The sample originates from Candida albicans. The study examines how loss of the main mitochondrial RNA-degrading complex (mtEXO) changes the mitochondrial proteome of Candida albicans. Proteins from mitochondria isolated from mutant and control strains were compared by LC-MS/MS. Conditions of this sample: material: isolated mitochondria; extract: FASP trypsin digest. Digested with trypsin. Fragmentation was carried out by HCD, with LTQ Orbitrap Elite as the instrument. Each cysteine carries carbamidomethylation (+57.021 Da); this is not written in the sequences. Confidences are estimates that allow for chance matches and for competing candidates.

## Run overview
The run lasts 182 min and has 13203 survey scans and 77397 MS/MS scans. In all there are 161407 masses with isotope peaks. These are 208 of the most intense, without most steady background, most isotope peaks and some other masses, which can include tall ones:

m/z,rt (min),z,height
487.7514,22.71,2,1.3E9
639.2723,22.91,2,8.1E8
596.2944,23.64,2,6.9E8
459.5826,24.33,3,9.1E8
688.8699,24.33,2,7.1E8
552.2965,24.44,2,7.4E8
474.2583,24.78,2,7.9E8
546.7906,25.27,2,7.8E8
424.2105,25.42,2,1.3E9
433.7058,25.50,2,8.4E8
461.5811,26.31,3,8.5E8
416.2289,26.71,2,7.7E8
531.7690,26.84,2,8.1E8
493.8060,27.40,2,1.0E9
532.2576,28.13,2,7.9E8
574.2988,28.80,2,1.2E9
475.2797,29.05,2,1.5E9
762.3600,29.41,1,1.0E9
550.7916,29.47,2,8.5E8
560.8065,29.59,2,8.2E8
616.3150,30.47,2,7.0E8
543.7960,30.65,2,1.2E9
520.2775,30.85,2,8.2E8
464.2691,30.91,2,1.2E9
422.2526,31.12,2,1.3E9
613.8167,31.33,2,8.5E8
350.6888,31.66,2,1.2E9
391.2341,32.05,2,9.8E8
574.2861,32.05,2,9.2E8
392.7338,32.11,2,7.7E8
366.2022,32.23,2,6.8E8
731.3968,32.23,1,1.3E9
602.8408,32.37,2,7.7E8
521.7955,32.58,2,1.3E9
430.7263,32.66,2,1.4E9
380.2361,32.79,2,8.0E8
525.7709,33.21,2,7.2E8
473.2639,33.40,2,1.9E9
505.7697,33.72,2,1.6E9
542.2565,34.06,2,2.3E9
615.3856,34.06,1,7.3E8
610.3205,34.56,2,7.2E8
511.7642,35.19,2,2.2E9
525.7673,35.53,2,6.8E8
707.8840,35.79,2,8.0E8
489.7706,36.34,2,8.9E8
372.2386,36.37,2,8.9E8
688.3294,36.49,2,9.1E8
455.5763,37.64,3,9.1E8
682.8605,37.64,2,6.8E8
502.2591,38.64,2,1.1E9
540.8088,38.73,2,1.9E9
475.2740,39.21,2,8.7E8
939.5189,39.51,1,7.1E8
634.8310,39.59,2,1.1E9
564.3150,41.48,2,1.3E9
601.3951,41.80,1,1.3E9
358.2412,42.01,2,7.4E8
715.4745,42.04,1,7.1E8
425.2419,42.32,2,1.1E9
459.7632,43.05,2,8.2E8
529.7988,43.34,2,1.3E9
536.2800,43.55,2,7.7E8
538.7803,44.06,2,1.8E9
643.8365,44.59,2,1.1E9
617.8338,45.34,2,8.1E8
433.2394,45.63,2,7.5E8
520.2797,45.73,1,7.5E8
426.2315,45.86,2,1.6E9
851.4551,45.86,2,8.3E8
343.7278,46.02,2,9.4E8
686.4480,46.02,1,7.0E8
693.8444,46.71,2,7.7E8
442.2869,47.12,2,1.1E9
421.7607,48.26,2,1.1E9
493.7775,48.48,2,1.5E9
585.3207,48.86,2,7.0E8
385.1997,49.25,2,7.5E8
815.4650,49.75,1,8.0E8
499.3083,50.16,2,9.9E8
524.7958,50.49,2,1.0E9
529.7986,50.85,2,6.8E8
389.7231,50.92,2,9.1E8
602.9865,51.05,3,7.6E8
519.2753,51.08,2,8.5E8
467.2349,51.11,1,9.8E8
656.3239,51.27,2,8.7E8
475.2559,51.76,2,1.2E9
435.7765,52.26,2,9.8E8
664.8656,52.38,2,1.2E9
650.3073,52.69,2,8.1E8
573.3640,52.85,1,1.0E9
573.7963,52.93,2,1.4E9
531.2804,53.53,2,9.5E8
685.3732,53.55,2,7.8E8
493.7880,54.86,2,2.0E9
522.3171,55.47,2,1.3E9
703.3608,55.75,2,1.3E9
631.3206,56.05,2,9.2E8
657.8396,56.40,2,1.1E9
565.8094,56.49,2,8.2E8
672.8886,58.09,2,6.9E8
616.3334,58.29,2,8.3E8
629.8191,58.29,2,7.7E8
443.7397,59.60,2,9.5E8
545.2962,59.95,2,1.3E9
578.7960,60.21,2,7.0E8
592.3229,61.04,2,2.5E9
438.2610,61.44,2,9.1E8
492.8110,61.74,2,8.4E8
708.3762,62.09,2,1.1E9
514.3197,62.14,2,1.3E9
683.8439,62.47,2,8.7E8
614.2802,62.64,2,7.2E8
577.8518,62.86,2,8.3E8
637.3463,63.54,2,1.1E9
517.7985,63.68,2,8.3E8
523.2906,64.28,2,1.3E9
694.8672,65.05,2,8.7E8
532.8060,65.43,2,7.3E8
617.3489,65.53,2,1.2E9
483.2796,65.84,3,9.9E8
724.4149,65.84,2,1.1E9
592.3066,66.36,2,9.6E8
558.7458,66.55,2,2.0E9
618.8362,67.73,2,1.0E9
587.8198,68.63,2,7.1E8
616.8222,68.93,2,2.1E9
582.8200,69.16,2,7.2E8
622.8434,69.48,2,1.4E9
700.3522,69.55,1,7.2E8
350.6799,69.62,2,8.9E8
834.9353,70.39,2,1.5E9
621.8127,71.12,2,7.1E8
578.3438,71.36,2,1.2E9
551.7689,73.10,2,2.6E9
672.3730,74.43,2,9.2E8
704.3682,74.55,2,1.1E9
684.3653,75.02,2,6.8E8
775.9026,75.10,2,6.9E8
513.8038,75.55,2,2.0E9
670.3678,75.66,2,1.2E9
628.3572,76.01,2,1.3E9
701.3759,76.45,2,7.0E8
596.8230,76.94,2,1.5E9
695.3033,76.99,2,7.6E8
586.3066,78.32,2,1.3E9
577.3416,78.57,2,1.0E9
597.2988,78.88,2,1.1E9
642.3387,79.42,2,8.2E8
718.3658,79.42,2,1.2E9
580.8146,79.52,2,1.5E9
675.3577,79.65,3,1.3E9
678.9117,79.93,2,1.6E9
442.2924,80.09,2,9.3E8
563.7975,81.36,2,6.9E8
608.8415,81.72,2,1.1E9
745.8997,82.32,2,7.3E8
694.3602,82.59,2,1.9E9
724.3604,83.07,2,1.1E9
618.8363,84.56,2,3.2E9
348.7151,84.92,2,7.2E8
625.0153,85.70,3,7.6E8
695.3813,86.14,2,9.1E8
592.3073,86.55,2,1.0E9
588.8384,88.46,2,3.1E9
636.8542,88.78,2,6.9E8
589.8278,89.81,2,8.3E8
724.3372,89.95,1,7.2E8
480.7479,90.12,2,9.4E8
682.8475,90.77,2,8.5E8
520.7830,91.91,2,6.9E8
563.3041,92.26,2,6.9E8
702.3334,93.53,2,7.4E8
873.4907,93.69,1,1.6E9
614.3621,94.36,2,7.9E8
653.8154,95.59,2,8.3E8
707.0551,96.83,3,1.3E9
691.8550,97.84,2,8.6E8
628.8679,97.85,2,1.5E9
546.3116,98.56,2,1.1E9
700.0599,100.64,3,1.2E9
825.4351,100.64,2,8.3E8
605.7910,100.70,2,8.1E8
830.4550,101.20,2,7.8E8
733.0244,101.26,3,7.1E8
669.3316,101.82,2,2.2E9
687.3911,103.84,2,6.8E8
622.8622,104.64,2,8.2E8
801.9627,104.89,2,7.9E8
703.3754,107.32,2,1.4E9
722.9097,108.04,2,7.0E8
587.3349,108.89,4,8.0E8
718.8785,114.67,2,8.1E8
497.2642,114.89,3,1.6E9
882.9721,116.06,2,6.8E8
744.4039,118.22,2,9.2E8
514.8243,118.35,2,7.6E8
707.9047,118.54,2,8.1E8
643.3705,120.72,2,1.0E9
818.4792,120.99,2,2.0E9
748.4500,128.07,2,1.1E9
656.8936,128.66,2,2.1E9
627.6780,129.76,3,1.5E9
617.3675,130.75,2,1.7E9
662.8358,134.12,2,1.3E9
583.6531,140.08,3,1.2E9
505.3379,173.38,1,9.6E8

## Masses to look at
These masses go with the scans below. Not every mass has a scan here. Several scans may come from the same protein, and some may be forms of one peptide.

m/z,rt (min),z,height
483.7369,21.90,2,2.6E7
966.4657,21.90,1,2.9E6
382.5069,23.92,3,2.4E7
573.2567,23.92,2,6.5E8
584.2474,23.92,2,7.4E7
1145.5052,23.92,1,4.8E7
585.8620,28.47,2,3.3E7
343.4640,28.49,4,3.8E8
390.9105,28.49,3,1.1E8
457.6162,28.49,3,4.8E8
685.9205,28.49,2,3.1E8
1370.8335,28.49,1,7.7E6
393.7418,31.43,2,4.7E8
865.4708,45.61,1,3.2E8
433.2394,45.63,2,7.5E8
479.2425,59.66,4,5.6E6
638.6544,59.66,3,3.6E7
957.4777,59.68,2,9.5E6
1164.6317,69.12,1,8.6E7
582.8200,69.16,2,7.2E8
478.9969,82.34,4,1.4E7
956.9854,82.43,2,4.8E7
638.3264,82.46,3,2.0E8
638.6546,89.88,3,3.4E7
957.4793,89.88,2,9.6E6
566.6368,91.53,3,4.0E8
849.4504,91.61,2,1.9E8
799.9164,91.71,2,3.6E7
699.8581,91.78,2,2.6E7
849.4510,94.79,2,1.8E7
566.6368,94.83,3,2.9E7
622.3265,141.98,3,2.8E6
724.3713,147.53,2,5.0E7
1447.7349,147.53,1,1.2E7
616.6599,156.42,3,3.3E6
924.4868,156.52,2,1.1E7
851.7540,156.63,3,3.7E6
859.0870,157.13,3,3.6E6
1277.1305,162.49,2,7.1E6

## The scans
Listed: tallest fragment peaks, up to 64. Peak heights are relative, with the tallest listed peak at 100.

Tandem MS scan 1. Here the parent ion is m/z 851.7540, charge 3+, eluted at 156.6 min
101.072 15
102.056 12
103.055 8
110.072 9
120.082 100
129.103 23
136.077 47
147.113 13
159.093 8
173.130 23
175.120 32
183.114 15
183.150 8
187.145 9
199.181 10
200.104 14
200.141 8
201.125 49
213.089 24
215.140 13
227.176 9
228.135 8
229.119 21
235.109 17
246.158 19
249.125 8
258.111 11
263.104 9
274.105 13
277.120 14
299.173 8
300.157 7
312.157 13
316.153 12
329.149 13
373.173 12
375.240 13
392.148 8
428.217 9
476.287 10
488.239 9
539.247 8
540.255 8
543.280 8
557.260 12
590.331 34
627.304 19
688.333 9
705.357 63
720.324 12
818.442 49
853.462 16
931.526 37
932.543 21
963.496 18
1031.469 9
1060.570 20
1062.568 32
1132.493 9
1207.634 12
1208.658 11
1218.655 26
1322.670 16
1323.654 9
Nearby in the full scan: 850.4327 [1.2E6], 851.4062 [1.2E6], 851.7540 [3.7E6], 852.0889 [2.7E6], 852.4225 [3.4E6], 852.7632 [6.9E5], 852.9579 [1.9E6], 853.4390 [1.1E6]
Ion assignments: 101.072 immonium Q; 102.056 a1; 120.082 immonium F; 136.077 immonium Y; 175.120 y1; 199.181 internal LL-CO; 200.104 internal AQ; 201.125 a2; 213.089 internal PD; 227.176 internal LL; 229.119 b2; 235.109 internal DF-CO; 249.125 internal FE-CO; 258.111 internal QE; 263.104 internal DF; 277.120 internal FE; 299.173 internal VAQ; 300.157 b3; 312.157 internal PDV; 316.153 internal SLD; 329.149 internal AQE; 375.240 y3; 392.148 internal DFE; 428.217 b4; 476.287 y4; 539.247 b5-H2O; 557.260 b5; 590.331 y5; 627.304 internal PDVSLD; 688.333 y6-NH3; 705.357 y6; 720.324 b6; 818.442 y7; 931.526 y8; 1031.469 b9; 1060.570 y9; 1207.634 y10; 1322.670 y11
Proposed sequence: EVAQEYPDVSLDFELLDNTSLR (99%)
Source protein: Isocitrate dehydrogenase [NAD] subunit 2, mitochondrial (IDH2, A0A1D8PGS5)

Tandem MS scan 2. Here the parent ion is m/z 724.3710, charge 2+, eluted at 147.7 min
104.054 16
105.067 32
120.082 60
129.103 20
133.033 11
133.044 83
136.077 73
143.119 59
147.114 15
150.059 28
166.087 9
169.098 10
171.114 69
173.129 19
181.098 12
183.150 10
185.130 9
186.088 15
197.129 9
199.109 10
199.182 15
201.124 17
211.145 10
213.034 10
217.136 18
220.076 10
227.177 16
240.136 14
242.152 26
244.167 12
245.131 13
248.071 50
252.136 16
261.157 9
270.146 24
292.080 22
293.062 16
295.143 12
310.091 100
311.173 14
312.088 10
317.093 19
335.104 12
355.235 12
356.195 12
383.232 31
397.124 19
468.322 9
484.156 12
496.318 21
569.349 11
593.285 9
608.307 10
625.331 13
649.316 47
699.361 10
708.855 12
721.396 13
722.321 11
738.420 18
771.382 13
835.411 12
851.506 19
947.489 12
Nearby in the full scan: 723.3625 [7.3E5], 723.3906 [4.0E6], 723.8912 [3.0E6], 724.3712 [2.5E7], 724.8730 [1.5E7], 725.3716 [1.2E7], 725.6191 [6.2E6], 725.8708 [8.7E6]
Ion assignments: 104.054 immonium M; 133.044 immonium C(cam); 143.119 a2; 150.059 y1; 171.114 b2; 242.152 b3; 252.136 internal PTA-H2O; 270.146 internal PTA; 292.080 y2-H2O; 310.091 y2; 317.093 internal SSC-H2O; 335.104 internal SSC; 356.195 b4; 383.232 internal PTAL; 397.124 y3; 484.156 y4; 496.318 internal PTALL; 608.307 b7-NH3; 625.331 b7; 721.396 b8-NH3; 738.420 b8; 851.506 b9
Proposed sequence: GLANPTALLLSSCM (99%)
Source protein: Isocitrate dehydrogenase [NAD] subunit 2, mitochondrial (IDH2, A0A1D8PGS5)

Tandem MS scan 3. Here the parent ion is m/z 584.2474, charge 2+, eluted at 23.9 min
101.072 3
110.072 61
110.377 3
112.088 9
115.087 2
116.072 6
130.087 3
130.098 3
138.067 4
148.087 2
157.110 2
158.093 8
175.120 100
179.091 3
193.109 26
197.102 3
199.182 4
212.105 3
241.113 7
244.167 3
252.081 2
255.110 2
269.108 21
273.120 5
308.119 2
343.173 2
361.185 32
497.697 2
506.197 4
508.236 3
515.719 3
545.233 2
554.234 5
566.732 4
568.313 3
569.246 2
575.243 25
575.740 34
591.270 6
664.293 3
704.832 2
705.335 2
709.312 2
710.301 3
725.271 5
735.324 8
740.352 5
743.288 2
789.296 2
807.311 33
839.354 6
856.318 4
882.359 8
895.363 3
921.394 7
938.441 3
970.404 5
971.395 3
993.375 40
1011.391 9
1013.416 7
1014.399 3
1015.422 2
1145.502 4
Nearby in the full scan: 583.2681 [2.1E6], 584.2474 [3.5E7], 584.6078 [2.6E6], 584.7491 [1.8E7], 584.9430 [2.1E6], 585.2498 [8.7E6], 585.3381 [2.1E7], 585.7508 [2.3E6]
Ion assignments: 110.072 immonium H; 112.088 immonium R-NH3; 157.110 y1-H2O; 158.093 y1-NH3; 175.120 y1; 241.113 a2; 269.108 b2; 273.120 y2-NH3; 343.173 y3-H2O; 361.185 y3; 515.719 y9^2+; 575.243 p-H2O^2+; 575.740 p-NH3^2+; 789.296 b7-H2O; 807.311 b7; 882.359 y8-NH3; 993.375 b9
Proposed sequence: HMSLNSDADR, carrying a sodium ion in place of a proton (+21.982 Da) at an undetermined site (35%)
Source protein: Isocitrate dehydrogenase [NAD] subunit 2, mitochondrial (IDH2, A0A1D8PGS5), if the peptide is right

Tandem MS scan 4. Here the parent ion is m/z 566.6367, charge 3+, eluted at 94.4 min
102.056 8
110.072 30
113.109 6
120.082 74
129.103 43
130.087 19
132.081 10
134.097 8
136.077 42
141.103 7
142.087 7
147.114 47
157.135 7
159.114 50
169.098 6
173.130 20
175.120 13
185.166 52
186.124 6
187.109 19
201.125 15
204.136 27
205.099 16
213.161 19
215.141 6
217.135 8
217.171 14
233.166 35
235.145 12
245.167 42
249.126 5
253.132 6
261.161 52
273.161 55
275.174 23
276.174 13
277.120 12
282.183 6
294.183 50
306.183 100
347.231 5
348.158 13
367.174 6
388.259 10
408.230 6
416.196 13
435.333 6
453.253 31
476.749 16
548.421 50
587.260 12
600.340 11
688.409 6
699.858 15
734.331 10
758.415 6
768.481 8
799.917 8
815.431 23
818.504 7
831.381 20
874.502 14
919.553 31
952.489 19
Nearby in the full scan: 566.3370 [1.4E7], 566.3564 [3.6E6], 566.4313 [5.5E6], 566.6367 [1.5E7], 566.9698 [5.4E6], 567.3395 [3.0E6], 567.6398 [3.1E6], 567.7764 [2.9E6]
Ion assignments: 102.056 immonium E; 110.072 immonium H; 120.082 immonium F; 129.103 y1-H2O; 130.087 y1-NH3; 147.114 y1; 159.114 a2; 169.098 b2-H2O; 186.124 y2-H2O; 187.109 b2; 204.136 y2; 275.174 y3; 282.183 b3-H2O; 348.158 internal FEA; 388.259 y4; 476.749 y10^2+; 600.340 y6; 699.858 y14^2+; 758.415 y8; 799.917 y16^2+; 815.431 y9; 952.489 y10
Proposed sequence: VSIFEAVHGSAPDIAGK (99%)
Source protein: Isocitrate dehydrogenase [NAD] subunit 2, mitochondrial (IDH2, A0A1D8PGS5)

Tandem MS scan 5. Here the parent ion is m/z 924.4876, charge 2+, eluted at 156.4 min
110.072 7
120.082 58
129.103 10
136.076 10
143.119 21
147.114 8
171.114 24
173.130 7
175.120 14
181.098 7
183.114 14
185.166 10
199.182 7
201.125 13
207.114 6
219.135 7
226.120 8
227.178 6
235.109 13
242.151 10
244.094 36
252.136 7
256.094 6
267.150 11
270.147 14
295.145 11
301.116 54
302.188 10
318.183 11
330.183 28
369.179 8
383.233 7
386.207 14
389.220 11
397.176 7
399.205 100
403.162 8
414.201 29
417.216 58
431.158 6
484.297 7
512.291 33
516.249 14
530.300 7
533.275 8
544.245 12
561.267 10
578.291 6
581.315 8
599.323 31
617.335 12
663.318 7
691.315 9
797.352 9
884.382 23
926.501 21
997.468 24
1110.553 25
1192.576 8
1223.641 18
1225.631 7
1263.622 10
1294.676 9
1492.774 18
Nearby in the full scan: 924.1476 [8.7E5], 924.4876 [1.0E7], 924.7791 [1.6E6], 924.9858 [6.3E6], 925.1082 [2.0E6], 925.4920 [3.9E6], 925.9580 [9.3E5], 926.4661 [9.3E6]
Relative to scan 2, the neutral mass is about 400.23 Da heavier. Recurring here: scan 2's b2 and b3. Moved by the same mass: that scan's y3 to 797.352 (y6 here), y4 to 884.382 (y7 here).
Ion assignments: 143.119 a2; 171.114 b2; 175.120 y1; 242.151 b3; 797.352 y6; 884.382 y7; 997.468 y8; 1110.553 y9; 1223.641 y10; 1294.676 y11; 1492.774 y13
Proposed sequence: GLANPTALLLSSCMMLR (99%)
Source protein: Isocitrate dehydrogenase [NAD] subunit 2, mitochondrial (IDH2, A0A1D8PGS5)

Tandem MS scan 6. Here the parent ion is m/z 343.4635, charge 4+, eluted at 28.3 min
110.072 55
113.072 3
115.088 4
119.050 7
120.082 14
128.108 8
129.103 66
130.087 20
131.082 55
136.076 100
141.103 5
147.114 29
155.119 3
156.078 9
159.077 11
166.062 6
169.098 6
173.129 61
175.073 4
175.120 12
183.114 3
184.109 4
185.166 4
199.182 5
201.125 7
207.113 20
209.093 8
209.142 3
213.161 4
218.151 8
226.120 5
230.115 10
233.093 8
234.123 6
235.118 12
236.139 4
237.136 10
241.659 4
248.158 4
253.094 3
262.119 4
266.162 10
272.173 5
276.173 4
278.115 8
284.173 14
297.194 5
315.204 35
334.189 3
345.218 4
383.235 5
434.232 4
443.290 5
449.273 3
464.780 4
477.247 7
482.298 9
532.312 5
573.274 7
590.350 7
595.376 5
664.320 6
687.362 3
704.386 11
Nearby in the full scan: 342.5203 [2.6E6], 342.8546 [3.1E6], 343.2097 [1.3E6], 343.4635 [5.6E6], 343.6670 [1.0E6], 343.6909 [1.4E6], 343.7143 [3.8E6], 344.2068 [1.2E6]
Ion assignments: 110.072 immonium H; 129.103 y1-H2O; 130.087 y1-NH3; 147.114 y1; 173.129 a2; 183.114 b2-H2O; 201.125 b2; 241.659 y4^2+; 266.162 y2-H2O; 284.173 y2; 334.189 internal PHV
Proposed sequence: SINKPHVLVVHK (90%)
Source protein: Isocitrate dehydrogenase [NAD] subunit 2, mitochondrial (IDH2, A0A1D8PGS5)

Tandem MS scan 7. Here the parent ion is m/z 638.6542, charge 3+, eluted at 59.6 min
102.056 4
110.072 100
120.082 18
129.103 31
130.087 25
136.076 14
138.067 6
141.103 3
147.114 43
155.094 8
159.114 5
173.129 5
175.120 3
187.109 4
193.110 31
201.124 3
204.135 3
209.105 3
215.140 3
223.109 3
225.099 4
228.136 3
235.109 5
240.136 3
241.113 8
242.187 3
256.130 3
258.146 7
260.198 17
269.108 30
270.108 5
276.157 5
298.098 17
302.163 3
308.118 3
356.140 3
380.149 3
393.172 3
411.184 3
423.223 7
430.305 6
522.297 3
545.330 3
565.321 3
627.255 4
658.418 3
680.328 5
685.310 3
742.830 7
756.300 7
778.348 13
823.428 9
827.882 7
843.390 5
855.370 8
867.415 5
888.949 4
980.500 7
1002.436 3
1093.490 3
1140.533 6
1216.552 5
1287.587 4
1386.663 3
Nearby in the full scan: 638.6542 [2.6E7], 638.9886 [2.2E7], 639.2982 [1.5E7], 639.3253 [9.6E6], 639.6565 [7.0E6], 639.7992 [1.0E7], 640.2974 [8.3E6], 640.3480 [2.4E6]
Ion assignments: 102.056 immonium E; 110.072 immonium H; 129.103 y1-H2O; 130.087 y1-NH3; 147.114 y1; 173.129 internal SL-CO; 201.124 internal SL; 228.136 internal LN; 241.113 a2; 242.187 y2-H2O; 260.198 y2; 269.108 b2; 356.140 b3; 393.172 b7^2+; 430.305 y4; 545.330 y5; 565.321 y10^2+; 685.310 b12^2+; 742.830 b13^2+; 778.348 b14^2+; 823.428 y15^2+; 827.882 b15^2+; 888.949 y16^2+
Proposed sequence: HMSLNSDADRIEN[+0.9840]AVLK (99%)
Source protein: Isocitrate dehydrogenase [NAD] subunit 2, mitochondrial (IDH2, A0A1D8PGS5)

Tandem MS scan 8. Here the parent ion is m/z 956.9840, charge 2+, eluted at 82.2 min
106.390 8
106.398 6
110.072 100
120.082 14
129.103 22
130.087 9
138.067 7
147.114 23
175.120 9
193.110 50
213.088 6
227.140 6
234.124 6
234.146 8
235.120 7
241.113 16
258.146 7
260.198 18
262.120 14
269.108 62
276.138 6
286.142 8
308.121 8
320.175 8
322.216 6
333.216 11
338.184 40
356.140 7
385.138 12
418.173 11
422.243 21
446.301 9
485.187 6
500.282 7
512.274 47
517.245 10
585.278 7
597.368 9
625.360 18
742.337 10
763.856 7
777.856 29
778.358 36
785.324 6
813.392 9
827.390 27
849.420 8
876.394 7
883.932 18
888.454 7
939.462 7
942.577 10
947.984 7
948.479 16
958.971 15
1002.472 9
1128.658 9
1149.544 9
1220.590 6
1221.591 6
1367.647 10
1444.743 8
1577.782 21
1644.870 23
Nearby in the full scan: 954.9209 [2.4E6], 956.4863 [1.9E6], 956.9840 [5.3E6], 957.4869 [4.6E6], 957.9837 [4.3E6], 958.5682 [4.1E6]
Compared with scan 7, the neutral mass is about 0.99 Da lighter. The peaks in common include scan 7's b2, b3, y1 and y2. Moved by the same mass, divided by the ion's charge: that scan's b13^2+ to 742.337, b14^2+ to 777.856, b15^2+ to 827.390, y16^2+ to 888.454.
Ion assignments: 110.072 immonium H; 129.103 y1-H2O; 130.087 y1-NH3; 147.114 y1; 241.113 a2; 260.198 y2; 269.108 b2; 356.140 b3; 742.337 b13^2+; 777.856 b14^2+; 778.358 b14^2+ 13C; 785.324 b7; 827.390 b15^2+; 883.932 b16^2+; 888.454 y16^2+; 942.577 y8; 947.984 p-H2O^2+; 948.479 p-NH3^2+; 1444.743 y13; 1644.870 y15
Proposed sequence: HMSLNSDADRIENAVLK (99%)
Source protein: Isocitrate dehydrogenase [NAD] subunit 2, mitochondrial (IDH2, A0A1D8PGS5)

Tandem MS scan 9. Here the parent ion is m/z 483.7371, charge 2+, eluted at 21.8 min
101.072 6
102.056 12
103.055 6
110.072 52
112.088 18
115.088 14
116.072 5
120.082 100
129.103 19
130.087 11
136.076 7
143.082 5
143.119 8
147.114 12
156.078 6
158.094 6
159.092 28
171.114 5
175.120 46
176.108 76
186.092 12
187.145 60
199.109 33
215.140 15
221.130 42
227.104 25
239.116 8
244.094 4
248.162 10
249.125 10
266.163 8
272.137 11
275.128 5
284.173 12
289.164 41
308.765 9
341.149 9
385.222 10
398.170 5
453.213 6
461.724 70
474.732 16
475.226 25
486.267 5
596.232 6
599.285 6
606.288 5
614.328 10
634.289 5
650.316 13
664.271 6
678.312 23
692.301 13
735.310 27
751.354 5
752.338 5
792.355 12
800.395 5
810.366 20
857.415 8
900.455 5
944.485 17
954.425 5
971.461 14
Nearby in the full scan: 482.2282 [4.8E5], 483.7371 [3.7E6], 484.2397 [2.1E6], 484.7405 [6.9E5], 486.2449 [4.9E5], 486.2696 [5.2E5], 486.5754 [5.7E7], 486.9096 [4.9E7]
Ion assignments: 112.088 immonium R-NH3; 158.094 y1-NH3; 175.120 y1; 187.145 a2; 215.140 b2; 272.137 y2-NH3; 289.164 y2; 341.149 y6^2+; 474.732 p-H2O^2+; 475.226 p-NH3^2+; 650.316 a7; 664.271 y6-NH3; 678.312 b7; 735.310 y7-NH3; 752.338 y7; 792.355 b8
Proposed sequence: TIASGPENR, carrying a sodium ion in place of a proton (+21.982 Da) at an undetermined site (90%)
Source protein: Isocitrate dehydrogenase [NAD] subunit 2, mitochondrial (IDH2, A0A1D8PGS5)

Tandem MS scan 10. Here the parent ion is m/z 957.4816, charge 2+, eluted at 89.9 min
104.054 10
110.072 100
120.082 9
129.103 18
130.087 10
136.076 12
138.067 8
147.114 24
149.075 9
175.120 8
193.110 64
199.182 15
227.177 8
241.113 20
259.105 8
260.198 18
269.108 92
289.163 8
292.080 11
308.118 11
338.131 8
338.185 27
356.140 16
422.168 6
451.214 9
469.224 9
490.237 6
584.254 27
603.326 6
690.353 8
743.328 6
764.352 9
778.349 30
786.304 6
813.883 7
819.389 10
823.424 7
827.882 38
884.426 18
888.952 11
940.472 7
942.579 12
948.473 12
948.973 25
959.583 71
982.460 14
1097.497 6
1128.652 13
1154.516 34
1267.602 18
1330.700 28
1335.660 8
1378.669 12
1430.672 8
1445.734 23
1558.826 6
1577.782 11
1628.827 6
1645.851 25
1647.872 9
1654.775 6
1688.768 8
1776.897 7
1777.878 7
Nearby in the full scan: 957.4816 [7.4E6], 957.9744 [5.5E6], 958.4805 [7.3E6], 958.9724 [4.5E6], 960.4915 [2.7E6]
Same neutral mass as scan 7, at another charge, but 30 min later. A modification may sit on another residue here, which would move the fragments between the two sites. Shared peaks include that scan's b2, b3, b14^2+, b15^2+, y1, y2, y15^2+ and y16^2+.
Ion assignments: 104.054 immonium M; 110.072 immonium H; 129.103 y1-H2O; 130.087 y1-NH3; 147.114 y1; 241.113 a2; 260.198 y2; 269.108 b2; 338.131 b3-H2O; 356.140 b3; 451.214 b4-H2O; 469.224 b4; 584.254 b5; 778.349 b14^2+; 786.304 b7; 823.424 y15^2+; 827.882 b15^2+; 884.426 b16^2+; 888.952 y16^2+; 942.579 y8; 948.473 p-H2O^2+; 948.973 p-NH3^2+; 1128.652 y10; 1330.700 y12; 1445.734 y13; 1558.826 y14; 1628.827 y15-NH3; 1645.851 y15; 1654.775 b15; 1776.897 y16
Proposed sequence: HMSLN[+0.9840]SDADRIENAVLK (99%)
Source protein: Isocitrate dehydrogenase [NAD] subunit 2, mitochondrial (IDH2, A0A1D8PGS5)

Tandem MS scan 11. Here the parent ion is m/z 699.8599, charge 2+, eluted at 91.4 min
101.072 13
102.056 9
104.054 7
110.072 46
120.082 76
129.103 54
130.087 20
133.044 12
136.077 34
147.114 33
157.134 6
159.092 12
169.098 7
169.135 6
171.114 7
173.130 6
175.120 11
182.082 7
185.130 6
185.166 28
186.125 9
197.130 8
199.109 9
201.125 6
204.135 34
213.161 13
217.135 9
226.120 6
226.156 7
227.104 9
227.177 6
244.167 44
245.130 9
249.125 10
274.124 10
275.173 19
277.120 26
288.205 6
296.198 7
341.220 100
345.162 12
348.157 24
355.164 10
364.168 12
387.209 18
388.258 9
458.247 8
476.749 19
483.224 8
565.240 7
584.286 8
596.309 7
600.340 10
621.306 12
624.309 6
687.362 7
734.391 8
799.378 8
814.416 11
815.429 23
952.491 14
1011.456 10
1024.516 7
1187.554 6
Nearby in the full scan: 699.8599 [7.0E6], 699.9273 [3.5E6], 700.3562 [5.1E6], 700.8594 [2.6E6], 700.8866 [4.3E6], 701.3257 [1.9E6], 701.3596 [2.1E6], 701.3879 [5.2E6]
Compared with scan 4, the neutral mass is about 299.18 Da lighter. The peaks in common include scan 4's y1, y2, y3, y4, y6, y9, y10 and y10^2+.
Ion assignments: 102.056 immonium E; 110.072 immonium H; 120.082 immonium F; 129.103 y1-H2O; 130.087 y1-NH3; 147.114 y1; 186.125 y2-H2O; 204.135 y2; 249.125 a2; 275.173 y3; 277.120 b2; 348.157 b3; 388.258 y4; 476.749 y10^2+; 584.286 b5; 600.340 y6; 799.378 b8; 815.429 y9; 952.491 y10; 1011.456 b10
Proposed sequence: FEAVHGSAPDIAGK (99%)
Source protein: Isocitrate dehydrogenase [NAD] subunit 2, mitochondrial (IDH2, A0A1D8PGS5)

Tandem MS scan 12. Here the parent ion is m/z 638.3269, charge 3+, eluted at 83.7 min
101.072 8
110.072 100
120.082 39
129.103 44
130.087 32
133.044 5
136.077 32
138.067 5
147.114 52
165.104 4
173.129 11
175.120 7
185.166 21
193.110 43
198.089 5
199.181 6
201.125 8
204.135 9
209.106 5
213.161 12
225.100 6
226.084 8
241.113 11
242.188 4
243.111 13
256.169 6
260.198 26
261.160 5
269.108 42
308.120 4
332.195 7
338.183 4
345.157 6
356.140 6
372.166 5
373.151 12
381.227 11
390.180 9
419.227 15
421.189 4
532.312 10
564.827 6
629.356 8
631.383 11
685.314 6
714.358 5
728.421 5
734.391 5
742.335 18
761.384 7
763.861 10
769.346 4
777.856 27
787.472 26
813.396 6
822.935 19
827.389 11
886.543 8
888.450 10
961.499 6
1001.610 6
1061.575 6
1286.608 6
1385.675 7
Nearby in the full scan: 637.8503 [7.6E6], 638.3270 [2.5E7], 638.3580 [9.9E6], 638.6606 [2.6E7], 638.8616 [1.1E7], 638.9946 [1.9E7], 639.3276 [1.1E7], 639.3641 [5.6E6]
Same neutral mass as scan 8, in a different charge state, but 2 min later. Shared peaks include scan 8's b2, b3, b13^2+, b14^2+, b15^2+, y1, y2 and y16^2+.
Ion assignments: 110.072 immonium H; 129.103 y1-H2O; 130.087 y1-NH3; 147.114 y1; 173.129 internal SL-CO; 185.166 internal VL-CO; 201.125 internal SL; 213.161 internal VL; 241.113 a2; 242.188 y2-H2O; 260.198 y2; 269.108 b2; 356.140 b3; 564.827 y10^2+; 685.314 b12^2+; 714.358 y13-NH3^2+; 742.335 b13^2+; 769.346 b14-NH3^2+; 777.856 b14^2+; 822.935 y15^2+; 827.389 b15^2+; 888.450 y16^2+
Proposed sequence: HMSLNSDADRIENAVLK (99%)
Source protein: Isocitrate dehydrogenase [NAD] subunit 2, mitochondrial (IDH2, A0A1D8PGS5)

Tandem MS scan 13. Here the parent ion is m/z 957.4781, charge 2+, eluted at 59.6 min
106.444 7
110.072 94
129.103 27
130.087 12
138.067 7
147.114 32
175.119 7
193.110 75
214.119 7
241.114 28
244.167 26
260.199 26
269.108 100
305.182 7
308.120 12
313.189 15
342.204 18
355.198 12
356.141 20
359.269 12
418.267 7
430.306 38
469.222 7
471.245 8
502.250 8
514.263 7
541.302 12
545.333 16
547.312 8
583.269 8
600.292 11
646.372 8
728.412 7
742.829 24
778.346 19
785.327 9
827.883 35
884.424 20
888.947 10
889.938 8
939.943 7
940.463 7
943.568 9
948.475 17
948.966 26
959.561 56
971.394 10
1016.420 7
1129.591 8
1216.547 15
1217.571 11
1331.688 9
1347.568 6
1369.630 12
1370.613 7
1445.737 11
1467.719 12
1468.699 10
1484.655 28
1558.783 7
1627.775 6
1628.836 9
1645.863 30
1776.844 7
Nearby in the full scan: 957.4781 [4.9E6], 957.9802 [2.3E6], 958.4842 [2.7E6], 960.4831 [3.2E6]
Same neutral mass as scan 7, in a different charge state and at about the same time. Shared peaks include scan 7's b13^2+, b14^2+, b15^2+, y1, y2, y4, y5 and y16^2+.
Ion assignments: 110.072 immonium H; 129.103 y1-H2O; 130.087 y1-NH3; 147.114 y1; 241.114 a2; 260.199 y2; 269.108 b2; 356.141 b3; 359.269 y3; 430.306 y4; 469.222 b4; 514.263 internal DRIE; 545.333 y5; 583.269 b5; 742.829 b13^2+; 778.346 b14^2+; 785.327 b7; 827.883 b15^2+; 884.424 b16^2+; 888.947 y16^2+; 943.568 y8; 948.475 p-H2O^2+; 948.966 p-NH3^2+; 971.394 b9; 1331.688 y12; 1369.630 b12; 1445.737 y13; 1484.655 b13; 1628.836 y15-NH3; 1645.863 y15
Proposed sequence: HMSLNSDADRIEN[+0.9840]AVLK (99%)
Source protein: Isocitrate dehydrogenase [NAD] subunit 2, mitochondrial (IDH2, A0A1D8PGS5)

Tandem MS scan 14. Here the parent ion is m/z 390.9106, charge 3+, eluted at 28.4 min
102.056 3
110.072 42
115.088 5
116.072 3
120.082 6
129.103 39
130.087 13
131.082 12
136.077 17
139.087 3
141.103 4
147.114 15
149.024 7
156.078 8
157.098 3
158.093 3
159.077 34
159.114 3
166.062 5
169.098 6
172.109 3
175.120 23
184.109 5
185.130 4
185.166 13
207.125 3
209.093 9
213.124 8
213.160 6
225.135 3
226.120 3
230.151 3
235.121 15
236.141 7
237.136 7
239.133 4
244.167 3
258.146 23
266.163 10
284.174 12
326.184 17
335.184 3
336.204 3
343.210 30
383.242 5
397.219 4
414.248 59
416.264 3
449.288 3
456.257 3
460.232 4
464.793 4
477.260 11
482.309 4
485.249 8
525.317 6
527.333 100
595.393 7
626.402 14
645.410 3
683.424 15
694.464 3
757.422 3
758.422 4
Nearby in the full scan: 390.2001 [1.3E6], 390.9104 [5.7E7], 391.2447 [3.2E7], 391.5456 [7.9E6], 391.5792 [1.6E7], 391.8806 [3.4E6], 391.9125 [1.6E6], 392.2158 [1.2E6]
Ion assignments: 110.072 immonium H; 129.103 y1-H2O; 130.087 y1-NH3; 147.114 y1; 225.135 b2-H2O; 226.120 b2-NH3; 239.133 b4^2+; 266.163 y2-H2O; 284.174 y2; 336.204 b6-H2O^2+; 383.242 y3; 416.264 y7^2+; 460.232 b4-NH3; 464.793 y8^2+; 477.260 b4; 482.309 y4; 595.393 y5; 694.464 y6
Proposed sequence: NKPHVLVVHK (99%)
Source protein: Isocitrate dehydrogenase [NAD] subunit 2, mitochondrial (IDH2, A0A1D8PGS5)

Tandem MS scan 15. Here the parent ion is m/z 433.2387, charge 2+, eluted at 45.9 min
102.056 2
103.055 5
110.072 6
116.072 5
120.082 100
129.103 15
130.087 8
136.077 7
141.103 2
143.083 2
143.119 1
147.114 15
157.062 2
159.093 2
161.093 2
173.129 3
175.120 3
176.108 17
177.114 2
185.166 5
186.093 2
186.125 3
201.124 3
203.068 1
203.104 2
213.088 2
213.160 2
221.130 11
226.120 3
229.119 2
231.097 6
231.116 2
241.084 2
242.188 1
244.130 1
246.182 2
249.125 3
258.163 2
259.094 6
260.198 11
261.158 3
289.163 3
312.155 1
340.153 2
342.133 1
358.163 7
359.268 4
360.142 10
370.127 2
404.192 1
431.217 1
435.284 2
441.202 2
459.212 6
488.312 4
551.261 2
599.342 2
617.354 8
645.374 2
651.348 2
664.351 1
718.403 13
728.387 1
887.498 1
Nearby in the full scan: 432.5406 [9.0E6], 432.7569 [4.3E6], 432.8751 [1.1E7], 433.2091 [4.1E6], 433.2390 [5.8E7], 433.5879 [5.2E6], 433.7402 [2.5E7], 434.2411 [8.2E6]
Ion assignments: 102.056 immonium E; 120.082 immonium F; 129.103 y1-H2O; 130.087 y1-NH3; 147.114 y1; 185.166 internal VI-CO; 201.124 internal EV-CO; 203.104 internal TE-CO; 213.088 internal TE-H2O; 213.160 internal VI; 221.130 a2; 229.119 internal EV; 231.097 internal TE; 231.116 b2-H2O; 241.084 internal EE-H2O; 242.188 y2-H2O; 249.125 b2; 259.094 internal EE; 260.198 y2; 340.153 internal EEV-H2O; 342.133 internal TEE-H2O; 358.163 internal EEV; 359.268 y3; 360.142 internal TEE; 459.212 internal TEEV; 488.312 y4; 599.342 y5-H2O; 617.354 y5; 718.403 y6
Proposed sequence: FTEEVIK (99%)
Source protein: Isocitrate dehydrogenase [NAD] subunit 2, mitochondrial (IDH2, A0A1D8PGS5)

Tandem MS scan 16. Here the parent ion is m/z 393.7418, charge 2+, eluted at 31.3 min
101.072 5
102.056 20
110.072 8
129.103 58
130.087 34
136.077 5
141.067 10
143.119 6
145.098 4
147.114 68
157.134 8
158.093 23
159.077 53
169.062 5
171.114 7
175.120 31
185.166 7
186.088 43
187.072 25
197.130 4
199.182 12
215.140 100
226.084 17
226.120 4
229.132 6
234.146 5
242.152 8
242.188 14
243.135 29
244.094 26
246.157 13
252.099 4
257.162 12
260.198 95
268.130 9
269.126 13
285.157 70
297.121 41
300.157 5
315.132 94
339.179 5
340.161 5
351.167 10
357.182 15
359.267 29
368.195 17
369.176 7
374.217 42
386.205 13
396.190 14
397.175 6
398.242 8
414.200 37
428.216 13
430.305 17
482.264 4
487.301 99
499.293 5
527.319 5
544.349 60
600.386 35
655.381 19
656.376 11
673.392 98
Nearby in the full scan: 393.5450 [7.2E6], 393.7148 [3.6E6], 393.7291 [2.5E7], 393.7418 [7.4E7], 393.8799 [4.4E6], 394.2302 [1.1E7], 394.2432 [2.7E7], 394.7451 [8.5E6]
Ion assignments: 102.056 immonium E; 129.103 y1-H2O; 130.087 y1-NH3; 147.114 y1; 215.140 a2; 242.188 y2-H2O; 243.135 b2; 260.198 y2; 285.157 internal NAV; 297.121 internal ENA-H2O; 315.132 internal ENA; 357.182 b3; 359.267 y3; 398.242 internal NAVL; 414.200 internal ENAV; 428.216 b4; 430.305 y4; 527.319 y5-NH3; 544.349 y5; 655.381 y6-H2O; 673.392 y6
Proposed sequence: IENAVLK (50%); else LENAVIK (50%)
Source protein: Isocitrate dehydrogenase [NAD] subunit 2, mitochondrial (IDH2, A0A1D8PGS5)
Likely co-fragmented peptide: DAIIQAR [z=2] - 175.120 y1; 187.072 b2; 246.157 y2; 300.157 b3; 374.217 y3; 487.301 y4; 600.386 y5

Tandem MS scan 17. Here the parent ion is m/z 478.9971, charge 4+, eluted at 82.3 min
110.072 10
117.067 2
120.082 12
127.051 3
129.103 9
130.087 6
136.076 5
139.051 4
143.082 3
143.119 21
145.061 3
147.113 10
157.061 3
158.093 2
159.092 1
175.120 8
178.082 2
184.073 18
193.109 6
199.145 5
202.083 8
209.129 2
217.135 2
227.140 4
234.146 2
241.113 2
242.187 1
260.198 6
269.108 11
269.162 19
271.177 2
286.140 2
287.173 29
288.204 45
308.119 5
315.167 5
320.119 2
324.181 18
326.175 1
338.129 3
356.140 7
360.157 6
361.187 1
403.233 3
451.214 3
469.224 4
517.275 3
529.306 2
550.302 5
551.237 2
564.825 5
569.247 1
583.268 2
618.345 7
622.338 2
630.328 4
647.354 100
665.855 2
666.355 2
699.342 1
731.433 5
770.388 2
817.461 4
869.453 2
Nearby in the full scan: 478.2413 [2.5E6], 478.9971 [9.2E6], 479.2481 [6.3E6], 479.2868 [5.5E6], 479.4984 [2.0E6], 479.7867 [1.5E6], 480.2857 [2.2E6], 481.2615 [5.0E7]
The same neutral mass as scan 12, in a different charge state. The peaks in common include scan 12's b2, b3, y1, y2 and y10^2+.
Ion assignments: 110.072 immonium H; 129.103 y1-H2O; 130.087 y1-NH3; 147.113 y1; 241.113 a2; 242.187 y2-H2O; 260.198 y2; 269.108 b2; 338.129 b3-H2O; 356.140 b3; 451.214 b4-H2O; 469.224 b4; 529.306 y9^2+; 564.825 y10^2+; 583.268 b5; 622.338 y11^2+; 665.855 y12^2+; 666.355 y12^2+ 13C
Proposed sequence: HMSLNSDADRIENAVLK (99%)
Source protein: Isocitrate dehydrogenase [NAD] subunit 2, mitochondrial (IDH2, A0A1D8PGS5)

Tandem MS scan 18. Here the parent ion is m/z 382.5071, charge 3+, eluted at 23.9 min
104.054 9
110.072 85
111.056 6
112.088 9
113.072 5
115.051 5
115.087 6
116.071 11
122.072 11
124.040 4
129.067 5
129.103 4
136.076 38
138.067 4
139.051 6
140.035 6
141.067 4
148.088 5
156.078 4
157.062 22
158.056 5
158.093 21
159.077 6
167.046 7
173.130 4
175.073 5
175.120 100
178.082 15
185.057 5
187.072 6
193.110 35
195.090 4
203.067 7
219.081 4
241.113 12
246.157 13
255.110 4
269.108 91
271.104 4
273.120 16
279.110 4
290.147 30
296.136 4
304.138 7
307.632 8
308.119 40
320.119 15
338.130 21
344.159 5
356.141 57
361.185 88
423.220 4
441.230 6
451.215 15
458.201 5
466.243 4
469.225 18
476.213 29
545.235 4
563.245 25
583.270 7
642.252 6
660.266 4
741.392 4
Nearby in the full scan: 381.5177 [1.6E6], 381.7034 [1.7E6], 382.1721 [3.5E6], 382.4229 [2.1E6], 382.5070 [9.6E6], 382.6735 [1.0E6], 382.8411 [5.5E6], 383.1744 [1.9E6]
Against scan 8, the neutral mass is about 767.45 Da lighter. Shared peaks include that scan's b2 and b3. Shifted by that mass: scan 8's y8 to 175.120 (y1 here).
Ion assignments: 104.054 immonium M; 110.072 immonium H; 112.088 immonium R-NH3; 158.093 y1-NH3; 159.077 internal DA-CO; 175.073 internal SD-CO; 175.120 y1; 185.057 internal SD-H2O; 187.072 internal DA; 203.067 internal SD; 219.081 internal MS; 241.113 a2; 269.108 b2; 273.120 y2-NH3; 290.147 y2; 338.130 b3-H2O; 344.159 y3-NH3; 356.141 b3; 361.185 y3; 441.230 a4; 451.215 b4-H2O; 458.201 y4-H2O; 469.225 b4; 476.213 y4; 545.235 y5-H2O; 563.245 y5; 583.270 b5; 660.266 y6-NH3
Proposed sequence: HMSLNSDADR (99%)
Source protein: Isocitrate dehydrogenase [NAD] subunit 2, mitochondrial (IDH2, A0A1D8PGS5)

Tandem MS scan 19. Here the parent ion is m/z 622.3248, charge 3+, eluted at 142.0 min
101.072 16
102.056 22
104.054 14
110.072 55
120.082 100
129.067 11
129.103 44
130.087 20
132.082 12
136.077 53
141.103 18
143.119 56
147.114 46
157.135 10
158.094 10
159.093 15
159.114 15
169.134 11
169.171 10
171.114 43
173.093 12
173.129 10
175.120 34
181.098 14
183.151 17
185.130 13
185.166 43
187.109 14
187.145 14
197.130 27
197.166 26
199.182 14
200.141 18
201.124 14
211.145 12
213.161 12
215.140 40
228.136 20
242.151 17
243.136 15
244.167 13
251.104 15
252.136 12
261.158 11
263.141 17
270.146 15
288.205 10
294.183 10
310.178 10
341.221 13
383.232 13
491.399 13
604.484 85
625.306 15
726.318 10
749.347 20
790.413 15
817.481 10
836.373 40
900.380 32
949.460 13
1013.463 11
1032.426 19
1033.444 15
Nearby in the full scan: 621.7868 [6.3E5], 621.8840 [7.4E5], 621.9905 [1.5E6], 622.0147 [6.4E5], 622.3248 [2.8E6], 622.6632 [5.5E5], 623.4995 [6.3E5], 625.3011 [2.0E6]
Ion assignments: 104.054 immonium M; 143.119 a2; 158.094 y1-NH3; 171.114 b2; 175.120 y1; 242.151 b3; 288.205 y2; 726.318 y5; 749.347 y6-CH4SO; 900.380 y7; 949.460 y8-CH4SO; 1013.463 y8
Proposed sequence: GLANPTALLLSSCM[+15.9949]MLR isolated at M+1 (45%); else GLANPTALLLSSCMM[+15.9949]LR isolated at M+1 (30%)
Source protein: Isocitrate dehydrogenase [NAD] subunit 2, mitochondrial (IDH2, A0A1D8PGS5), if the peptide is right

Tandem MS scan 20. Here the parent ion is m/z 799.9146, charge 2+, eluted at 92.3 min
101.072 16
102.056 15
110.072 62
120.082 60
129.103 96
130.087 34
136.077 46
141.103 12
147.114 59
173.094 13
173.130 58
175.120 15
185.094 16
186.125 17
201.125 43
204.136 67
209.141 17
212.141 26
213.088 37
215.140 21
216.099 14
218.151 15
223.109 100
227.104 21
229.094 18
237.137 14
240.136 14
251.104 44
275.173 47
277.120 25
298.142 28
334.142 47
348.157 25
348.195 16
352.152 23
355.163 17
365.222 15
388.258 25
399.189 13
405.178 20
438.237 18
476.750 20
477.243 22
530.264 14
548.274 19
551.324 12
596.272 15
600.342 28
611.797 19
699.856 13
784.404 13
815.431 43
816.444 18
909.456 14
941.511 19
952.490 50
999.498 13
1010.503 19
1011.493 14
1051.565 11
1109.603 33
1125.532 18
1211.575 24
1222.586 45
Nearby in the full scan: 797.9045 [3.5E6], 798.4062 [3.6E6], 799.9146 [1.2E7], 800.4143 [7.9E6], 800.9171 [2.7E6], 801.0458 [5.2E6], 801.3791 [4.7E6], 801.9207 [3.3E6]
Relative to scan 4, this peptide measures about 99.07 Da lighter. Recurring here: that scan's y2, y3, y4, y6, y9, y10, y10^2+ and y14^2+.
Ion assignments: 102.056 immonium E; 110.072 immonium H; 120.082 immonium F; 129.103 y1-H2O; 130.087 y1-NH3; 147.114 y1; 173.130 a2; 185.094 internal PD-CO; 186.125 y2-H2O; 201.125 b2; 204.136 y2; 209.141 internal VH-CO; 213.088 internal PD; 216.099 internal GSA; 237.137 internal VH; 275.173 y3; 277.120 internal FE; 348.157 internal FEA; 348.195 b3; 388.258 y4; 476.750 y10^2+; 530.264 b5-H2O; 548.274 b5; 600.342 y6; 699.856 y14^2+; 784.404 b7; 815.431 y9; 952.490 y10; 999.498 b10; 1051.565 y11; 1211.575 b12
Proposed sequence: SIFEAVHGSAPDIAGK (99%)
Source protein: Isocitrate dehydrogenase [NAD] subunit 2, mitochondrial (IDH2, A0A1D8PGS5)

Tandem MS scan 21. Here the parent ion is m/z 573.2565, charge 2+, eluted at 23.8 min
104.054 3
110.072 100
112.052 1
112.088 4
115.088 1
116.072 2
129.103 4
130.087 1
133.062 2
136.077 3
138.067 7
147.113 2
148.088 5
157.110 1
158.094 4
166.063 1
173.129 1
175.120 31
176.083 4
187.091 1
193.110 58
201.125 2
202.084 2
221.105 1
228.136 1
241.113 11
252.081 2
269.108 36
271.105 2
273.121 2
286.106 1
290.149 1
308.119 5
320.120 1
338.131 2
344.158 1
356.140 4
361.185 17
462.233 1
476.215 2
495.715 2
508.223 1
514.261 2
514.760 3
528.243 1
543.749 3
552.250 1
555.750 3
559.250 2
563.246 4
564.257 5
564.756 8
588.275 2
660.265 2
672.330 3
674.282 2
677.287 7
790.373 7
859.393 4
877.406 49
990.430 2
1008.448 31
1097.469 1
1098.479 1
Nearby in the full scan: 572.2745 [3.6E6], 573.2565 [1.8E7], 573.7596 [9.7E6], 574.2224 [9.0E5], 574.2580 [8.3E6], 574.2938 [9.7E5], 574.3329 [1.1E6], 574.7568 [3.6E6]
The same neutral mass as scan 18, at another charge and at about the same time. Shared peaks include that scan's b2, b3, y1, y2, y3, y4 and y5.
Ion assignments: 104.054 immonium M; 110.072 immonium H; 112.088 immonium R-NH3; 157.110 y1-H2O; 158.094 y1-NH3; 173.129 internal SL-CO; 175.120 y1; 201.125 internal SL; 202.084 internal NS; 228.136 internal LN; 241.113 a2; 269.108 b2; 273.121 y2-NH3; 290.149 y2; 338.131 b3-H2O; 344.158 y3-NH3; 356.140 b3; 361.185 y3; 476.215 y4; 563.246 y5; 564.257 p-H2O^2+; 660.265 y6-NH3; 677.287 y6; 790.373 y7; 859.393 y8-H2O; 877.406 y8; 990.430 y9-H2O; 1008.448 y9
Proposed sequence: HMSLNSDADR (99%)
Source protein: Isocitrate dehydrogenase [NAD] subunit 2, mitochondrial (IDH2, A0A1D8PGS5)

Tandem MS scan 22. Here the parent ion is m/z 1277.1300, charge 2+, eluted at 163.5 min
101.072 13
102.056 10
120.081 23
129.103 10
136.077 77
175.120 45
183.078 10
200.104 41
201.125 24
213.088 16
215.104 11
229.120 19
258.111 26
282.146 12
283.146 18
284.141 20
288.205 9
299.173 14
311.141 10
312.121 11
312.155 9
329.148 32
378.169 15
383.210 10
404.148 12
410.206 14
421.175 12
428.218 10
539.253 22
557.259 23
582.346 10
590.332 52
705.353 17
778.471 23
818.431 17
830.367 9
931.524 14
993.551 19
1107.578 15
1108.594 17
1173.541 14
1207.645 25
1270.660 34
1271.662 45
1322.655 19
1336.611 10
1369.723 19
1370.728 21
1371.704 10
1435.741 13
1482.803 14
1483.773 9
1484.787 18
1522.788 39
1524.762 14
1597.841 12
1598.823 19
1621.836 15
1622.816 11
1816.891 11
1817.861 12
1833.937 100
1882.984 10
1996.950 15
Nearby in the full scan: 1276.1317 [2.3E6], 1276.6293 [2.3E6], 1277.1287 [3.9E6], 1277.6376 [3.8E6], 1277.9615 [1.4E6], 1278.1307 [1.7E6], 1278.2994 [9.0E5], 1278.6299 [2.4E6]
Same neutral mass as scan 1, in a different charge state, but 7 min later. Shared peaks include scan 1's b5, y1, y5, y6, y7, y8, y10 and y11.
Ion assignments: 101.072 immonium Q; 102.056 a1; 120.081 immonium F; 136.077 immonium Y; 175.120 y1; 200.104 internal AQ; 201.125 a2; 213.088 internal PD; 215.104 internal DV; 229.120 b2; 258.111 internal QE; 282.146 b3-H2O; 288.205 y2; 299.173 internal VAQ; 312.155 internal PDV; 329.148 internal AQE; 410.206 b4-H2O; 421.175 internal QEY; 428.218 b4; 539.253 b5-H2O; 557.259 b5; 590.332 y5; 705.353 y6; 818.431 y7; 931.524 y8; 1207.645 y10; 1322.655 y11; 1435.741 y12; 1522.788 y13; 1621.836 y14; 1816.891 y16-NH3; 1833.937 y16; 1996.950 y17
Proposed sequence: EVAQEYPDVSLDFELLDNTSLR (99%)
Source protein: Isocitrate dehydrogenase [NAD] subunit 2, mitochondrial (IDH2, A0A1D8PGS5)

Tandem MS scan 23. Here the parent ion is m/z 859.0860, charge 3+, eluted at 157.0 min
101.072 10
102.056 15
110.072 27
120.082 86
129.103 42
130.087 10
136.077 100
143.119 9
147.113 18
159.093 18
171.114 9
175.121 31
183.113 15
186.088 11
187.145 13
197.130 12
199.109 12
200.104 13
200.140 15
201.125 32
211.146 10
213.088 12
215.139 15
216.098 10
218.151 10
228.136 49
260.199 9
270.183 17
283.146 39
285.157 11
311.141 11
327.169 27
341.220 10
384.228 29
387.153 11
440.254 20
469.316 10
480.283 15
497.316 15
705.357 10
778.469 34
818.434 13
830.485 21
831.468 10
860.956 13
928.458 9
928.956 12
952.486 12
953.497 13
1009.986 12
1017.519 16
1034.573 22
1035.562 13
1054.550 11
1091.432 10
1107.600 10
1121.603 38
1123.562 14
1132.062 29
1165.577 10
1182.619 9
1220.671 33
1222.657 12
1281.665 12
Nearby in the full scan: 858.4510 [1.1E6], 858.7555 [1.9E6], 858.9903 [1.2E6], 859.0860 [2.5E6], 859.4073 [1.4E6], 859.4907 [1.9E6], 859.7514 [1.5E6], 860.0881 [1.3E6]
Ion assignments: 101.072 immonium Q; 102.056 a1; 120.082 immonium F; 136.077 immonium Y; 175.121 y1; 201.125 a2; 705.357 y6; 818.434 y7; 928.458 y16^2+; 928.956 y16^2+ 13C; 1009.986 y17^2+
Proposed sequence: EVAQEYPDVSLDFELLDNTSLR plus a sodium ion in place of a proton (+21.982 Da), site not determined (35%)
Source protein: Isocitrate dehydrogenase [NAD] subunit 2, mitochondrial (IDH2, A0A1D8PGS5), if the peptide is right

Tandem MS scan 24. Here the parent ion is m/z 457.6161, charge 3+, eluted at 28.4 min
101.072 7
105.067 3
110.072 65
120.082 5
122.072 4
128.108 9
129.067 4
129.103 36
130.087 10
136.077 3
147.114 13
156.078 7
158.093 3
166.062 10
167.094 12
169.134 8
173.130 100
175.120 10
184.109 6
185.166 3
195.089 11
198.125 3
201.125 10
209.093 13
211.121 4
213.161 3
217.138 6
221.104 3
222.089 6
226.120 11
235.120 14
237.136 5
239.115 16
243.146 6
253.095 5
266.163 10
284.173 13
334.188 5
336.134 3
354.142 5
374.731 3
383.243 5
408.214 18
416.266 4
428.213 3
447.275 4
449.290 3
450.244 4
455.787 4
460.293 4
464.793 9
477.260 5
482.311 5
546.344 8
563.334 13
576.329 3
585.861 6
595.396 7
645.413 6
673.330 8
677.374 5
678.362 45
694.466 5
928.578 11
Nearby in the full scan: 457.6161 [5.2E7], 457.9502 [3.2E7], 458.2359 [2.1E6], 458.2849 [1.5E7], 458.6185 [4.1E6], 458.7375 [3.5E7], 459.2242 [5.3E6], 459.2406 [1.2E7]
Same neutral mass as scan 6, at another charge and at about the same time. Shared peaks include scan 6's b2, y1 and y2.
Ion assignments: 110.072 immonium H; 129.103 y1-H2O; 130.087 y1-NH3; 147.114 y1; 173.130 a2; 185.166 internal VL-CO; 201.125 b2; 213.161 internal VL; 235.120 internal PH; 237.136 internal HV; 243.146 internal NK; 266.163 y2-H2O; 284.173 y2; 334.188 internal PHV; 383.243 y3; 416.266 y7^2+; 447.275 internal PHVL; 449.290 internal HVLV; 464.793 y8^2+; 477.260 internal NKPH; 482.311 y4; 546.344 internal PHVLV; 585.861 y10^2+; 595.396 y5; 645.413 internal PHVLVV; 677.374 b6; 694.466 y6; 928.578 y8
Proposed sequence: SINKPHVLVVHK (99%)
Source protein: Isocitrate dehydrogenase [NAD] subunit 2, mitochondrial (IDH2, A0A1D8PGS5)

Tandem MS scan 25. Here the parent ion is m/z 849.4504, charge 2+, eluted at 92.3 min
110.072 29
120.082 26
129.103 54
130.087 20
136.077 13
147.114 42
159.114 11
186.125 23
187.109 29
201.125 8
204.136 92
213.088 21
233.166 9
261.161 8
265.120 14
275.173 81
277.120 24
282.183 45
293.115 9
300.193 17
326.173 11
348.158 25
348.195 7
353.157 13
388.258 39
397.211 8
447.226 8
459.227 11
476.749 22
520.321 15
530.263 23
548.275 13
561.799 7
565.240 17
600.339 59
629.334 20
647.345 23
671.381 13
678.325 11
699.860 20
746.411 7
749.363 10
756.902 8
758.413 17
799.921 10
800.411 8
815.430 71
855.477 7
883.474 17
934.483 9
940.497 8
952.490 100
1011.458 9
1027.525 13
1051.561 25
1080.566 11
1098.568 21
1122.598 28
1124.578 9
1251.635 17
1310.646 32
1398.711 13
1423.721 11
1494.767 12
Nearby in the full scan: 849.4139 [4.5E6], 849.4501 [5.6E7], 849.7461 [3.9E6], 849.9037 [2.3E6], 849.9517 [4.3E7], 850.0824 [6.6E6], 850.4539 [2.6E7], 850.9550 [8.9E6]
Same neutral mass as scan 4, in a different charge state, but 2 min earlier. The peaks in common include scan 4's y4, y6, y8, y9, y10, y10^2+, y14^2+ and y16^2+.
Ion assignments: 110.072 immonium H; 120.082 immonium F; 129.103 y1-H2O; 130.087 y1-NH3; 147.114 y1; 159.114 a2; 186.125 y2-H2O; 187.109 b2; 201.125 internal SI; 204.136 y2; 213.088 internal PD; 233.166 internal IF-CO; 261.161 internal IF; 275.173 y3; 277.120 internal FE; 282.183 b3-H2O; 300.193 b3; 326.173 internal PDI; 348.158 internal FEA; 348.195 internal SIF; 353.157 internal HGSA; 388.258 y4; 397.211 internal APDI; 447.226 internal FEAV; 476.749 y10^2+; 561.799 y12^2+; 600.339 y6; 629.334 b6-H2O; 647.345 b6; 671.381 y7; 699.860 y14^2+; 746.411 b7; 758.413 y8; 799.921 y16^2+; 815.430 y9; 855.477 a8; 883.474 b8; 934.483 y10-H2O; 940.497 b9; 952.490 y10; 1027.525 b10; 1051.561 y11; 1098.568 b11; 1122.598 y12; 1251.635 y13; 1310.646 b13; 1398.711 y14; 1423.721 b14; 1494.767 b15
Proposed sequence: VSIFEAVHGSAPDIAGK (99%)
Source protein: Isocitrate dehydrogenase [NAD] subunit 2, mitochondrial (IDH2, A0A1D8PGS5)

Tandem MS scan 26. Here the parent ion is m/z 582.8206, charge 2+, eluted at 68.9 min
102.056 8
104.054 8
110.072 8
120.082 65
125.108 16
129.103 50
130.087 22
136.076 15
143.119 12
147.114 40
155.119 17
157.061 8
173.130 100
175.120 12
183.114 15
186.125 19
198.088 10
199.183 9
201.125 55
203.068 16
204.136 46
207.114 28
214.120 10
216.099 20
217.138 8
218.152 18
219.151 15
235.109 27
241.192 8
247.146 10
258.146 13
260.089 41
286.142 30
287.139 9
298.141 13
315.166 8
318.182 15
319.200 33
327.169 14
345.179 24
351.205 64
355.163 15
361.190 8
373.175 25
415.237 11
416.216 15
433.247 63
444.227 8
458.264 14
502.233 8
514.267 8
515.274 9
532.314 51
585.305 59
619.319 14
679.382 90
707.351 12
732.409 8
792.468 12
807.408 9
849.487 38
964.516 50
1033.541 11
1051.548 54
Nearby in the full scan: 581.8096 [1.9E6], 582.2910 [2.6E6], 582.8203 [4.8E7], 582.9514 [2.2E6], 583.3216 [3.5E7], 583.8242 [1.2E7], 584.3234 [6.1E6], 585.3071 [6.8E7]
Ion assignments: 120.082 immonium F; 129.103 y1-H2O; 130.087 y1-NH3; 147.114 y1; 173.130 a2; 183.114 b2-H2O; 186.125 internal VN-CO; 198.088 internal NT-H2O; 201.125 b2; 203.068 internal SD; 214.120 internal VN; 216.099 internal NT; 218.152 y2; 219.151 internal FV-CO; 247.146 internal FV; 258.146 y5-NH3^2+; 260.089 internal SDG; 286.142 internal DGL; 287.139 internal NTA; 298.141 b3-H2O; 315.166 internal VNT; 318.182 internal GLF; 319.200 y3; 345.179 a4; 355.163 b4-H2O; 361.190 internal FVN; 373.175 b4; 415.237 y4-H2O; 416.216 y4-NH3; 433.247 y4; 532.314 y5; 679.382 y6; 792.468 y7; 849.487 y8; 964.516 y9; 1033.541 y10-H2O; 1051.548 y10
Proposed sequence: LSDGLFVNTAK (99%)
Source protein: Isocitrate dehydrogenase [NAD] subunit 2, mitochondrial (IDH2, A0A1D8PGS5)

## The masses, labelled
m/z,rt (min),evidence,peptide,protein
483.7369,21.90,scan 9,"TIASGPENR, carrying a sodium ion in place of a proton (+21.982 Da) at an undetermined site",IDH2
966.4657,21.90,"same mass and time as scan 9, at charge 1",TIASGPENR with a sodium ion in place of a proton (+21.982 Da) (unlocalised),IDH2
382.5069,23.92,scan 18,HMSLNSDADR,IDH2
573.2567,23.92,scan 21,HMSLNSDADR,IDH2
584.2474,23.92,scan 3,"HMSLNSDADR, carrying a sodium ion in place of a proton (+21.982 Da) at an undetermined site (only a guess)","IDH2, if the peptide is right"
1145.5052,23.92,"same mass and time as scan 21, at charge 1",HMSLNSDADR,IDH2
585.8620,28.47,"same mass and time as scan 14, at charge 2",NKPHVLVVHK,IDH2
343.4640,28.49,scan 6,SINKPHVLVVHK,IDH2
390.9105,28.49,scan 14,NKPHVLVVHK,IDH2
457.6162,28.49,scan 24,SINKPHVLVVHK,IDH2
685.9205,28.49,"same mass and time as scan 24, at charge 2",SINKPHVLVVHK,IDH2
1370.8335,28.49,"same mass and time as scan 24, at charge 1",SINKPHVLVVHK,IDH2
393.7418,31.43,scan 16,IENAVLK (I or L uncertain),IDH2
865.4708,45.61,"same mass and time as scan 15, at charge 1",FTEEVIK,IDH2
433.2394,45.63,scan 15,FTEEVIK,IDH2
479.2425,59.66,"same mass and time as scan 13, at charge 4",HMSLNSDADRIEN[+0.9840]AVLK,IDH2
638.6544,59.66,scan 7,HMSLNSDADRIEN[+0.9840]AVLK,IDH2
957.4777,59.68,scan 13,HMSLNSDADRIEN[+0.9840]AVLK,IDH2
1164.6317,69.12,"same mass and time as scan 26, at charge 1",LSDGLFVNTAK,IDH2
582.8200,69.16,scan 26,LSDGLFVNTAK,IDH2
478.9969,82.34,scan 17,HMSLNSDADRIENAVLK,IDH2
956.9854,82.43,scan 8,HMSLNSDADRIENAVLK,IDH2
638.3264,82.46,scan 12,HMSLNSDADRIENAVLK,IDH2
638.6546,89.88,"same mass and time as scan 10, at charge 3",HMSLN[+0.9840]SDADRIENAVLK,IDH2
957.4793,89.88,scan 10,HMSLN[+0.9840]SDADRIENAVLK,IDH2
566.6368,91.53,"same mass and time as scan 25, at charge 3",VSIFEAVHGSAPDIAGK,IDH2
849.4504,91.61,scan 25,VSIFEAVHGSAPDIAGK,IDH2
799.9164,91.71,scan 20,SIFEAVHGSAPDIAGK,IDH2
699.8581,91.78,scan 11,FEAVHGSAPDIAGK,IDH2
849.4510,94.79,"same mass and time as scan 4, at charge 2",VSIFEAVHGSAPDIAGK,IDH2
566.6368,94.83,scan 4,VSIFEAVHGSAPDIAGK,IDH2
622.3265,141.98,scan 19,GLANPTALLLSSCM[+15.9949]MLR isolated at M+1 (only a guess),"IDH2, if the peptide is right"
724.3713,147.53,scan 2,GLANPTALLLSSCM,IDH2
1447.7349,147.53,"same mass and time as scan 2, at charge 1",GLANPTALLLSSCM,IDH2
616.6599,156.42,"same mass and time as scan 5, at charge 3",GLANPTALLLSSCMMLR,IDH2
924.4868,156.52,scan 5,GLANPTALLLSSCMMLR,IDH2
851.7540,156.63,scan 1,EVAQEYPDVSLDFELLDNTSLR,IDH2
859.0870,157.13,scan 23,EVAQEYPDVSLDFELLDNTSLR with a sodium ion in place of a proton (+21.982 Da) (unlocalised) (only a guess),"IDH2, if the peptide is right"
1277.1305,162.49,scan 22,EVAQEYPDVSLDFELLDNTSLR,IDH2

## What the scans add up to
- Scans 1, 2, 4, 5, 6, 7, 8, 9, 10, 11, 12, 13, 14, 15, 16, 17, 18, 20, 21, 22, 24, 25 and 26: 14 peptides of Isocitrate dehydrogenase [NAD] subunit 2, mitochondrial (IDH2, A0A1D8PGS5). These scans cover residues 194-205, 211-243, 289-348 and 361-367 of its 369 residues. Scans 3, 19 and 23 may belong here too.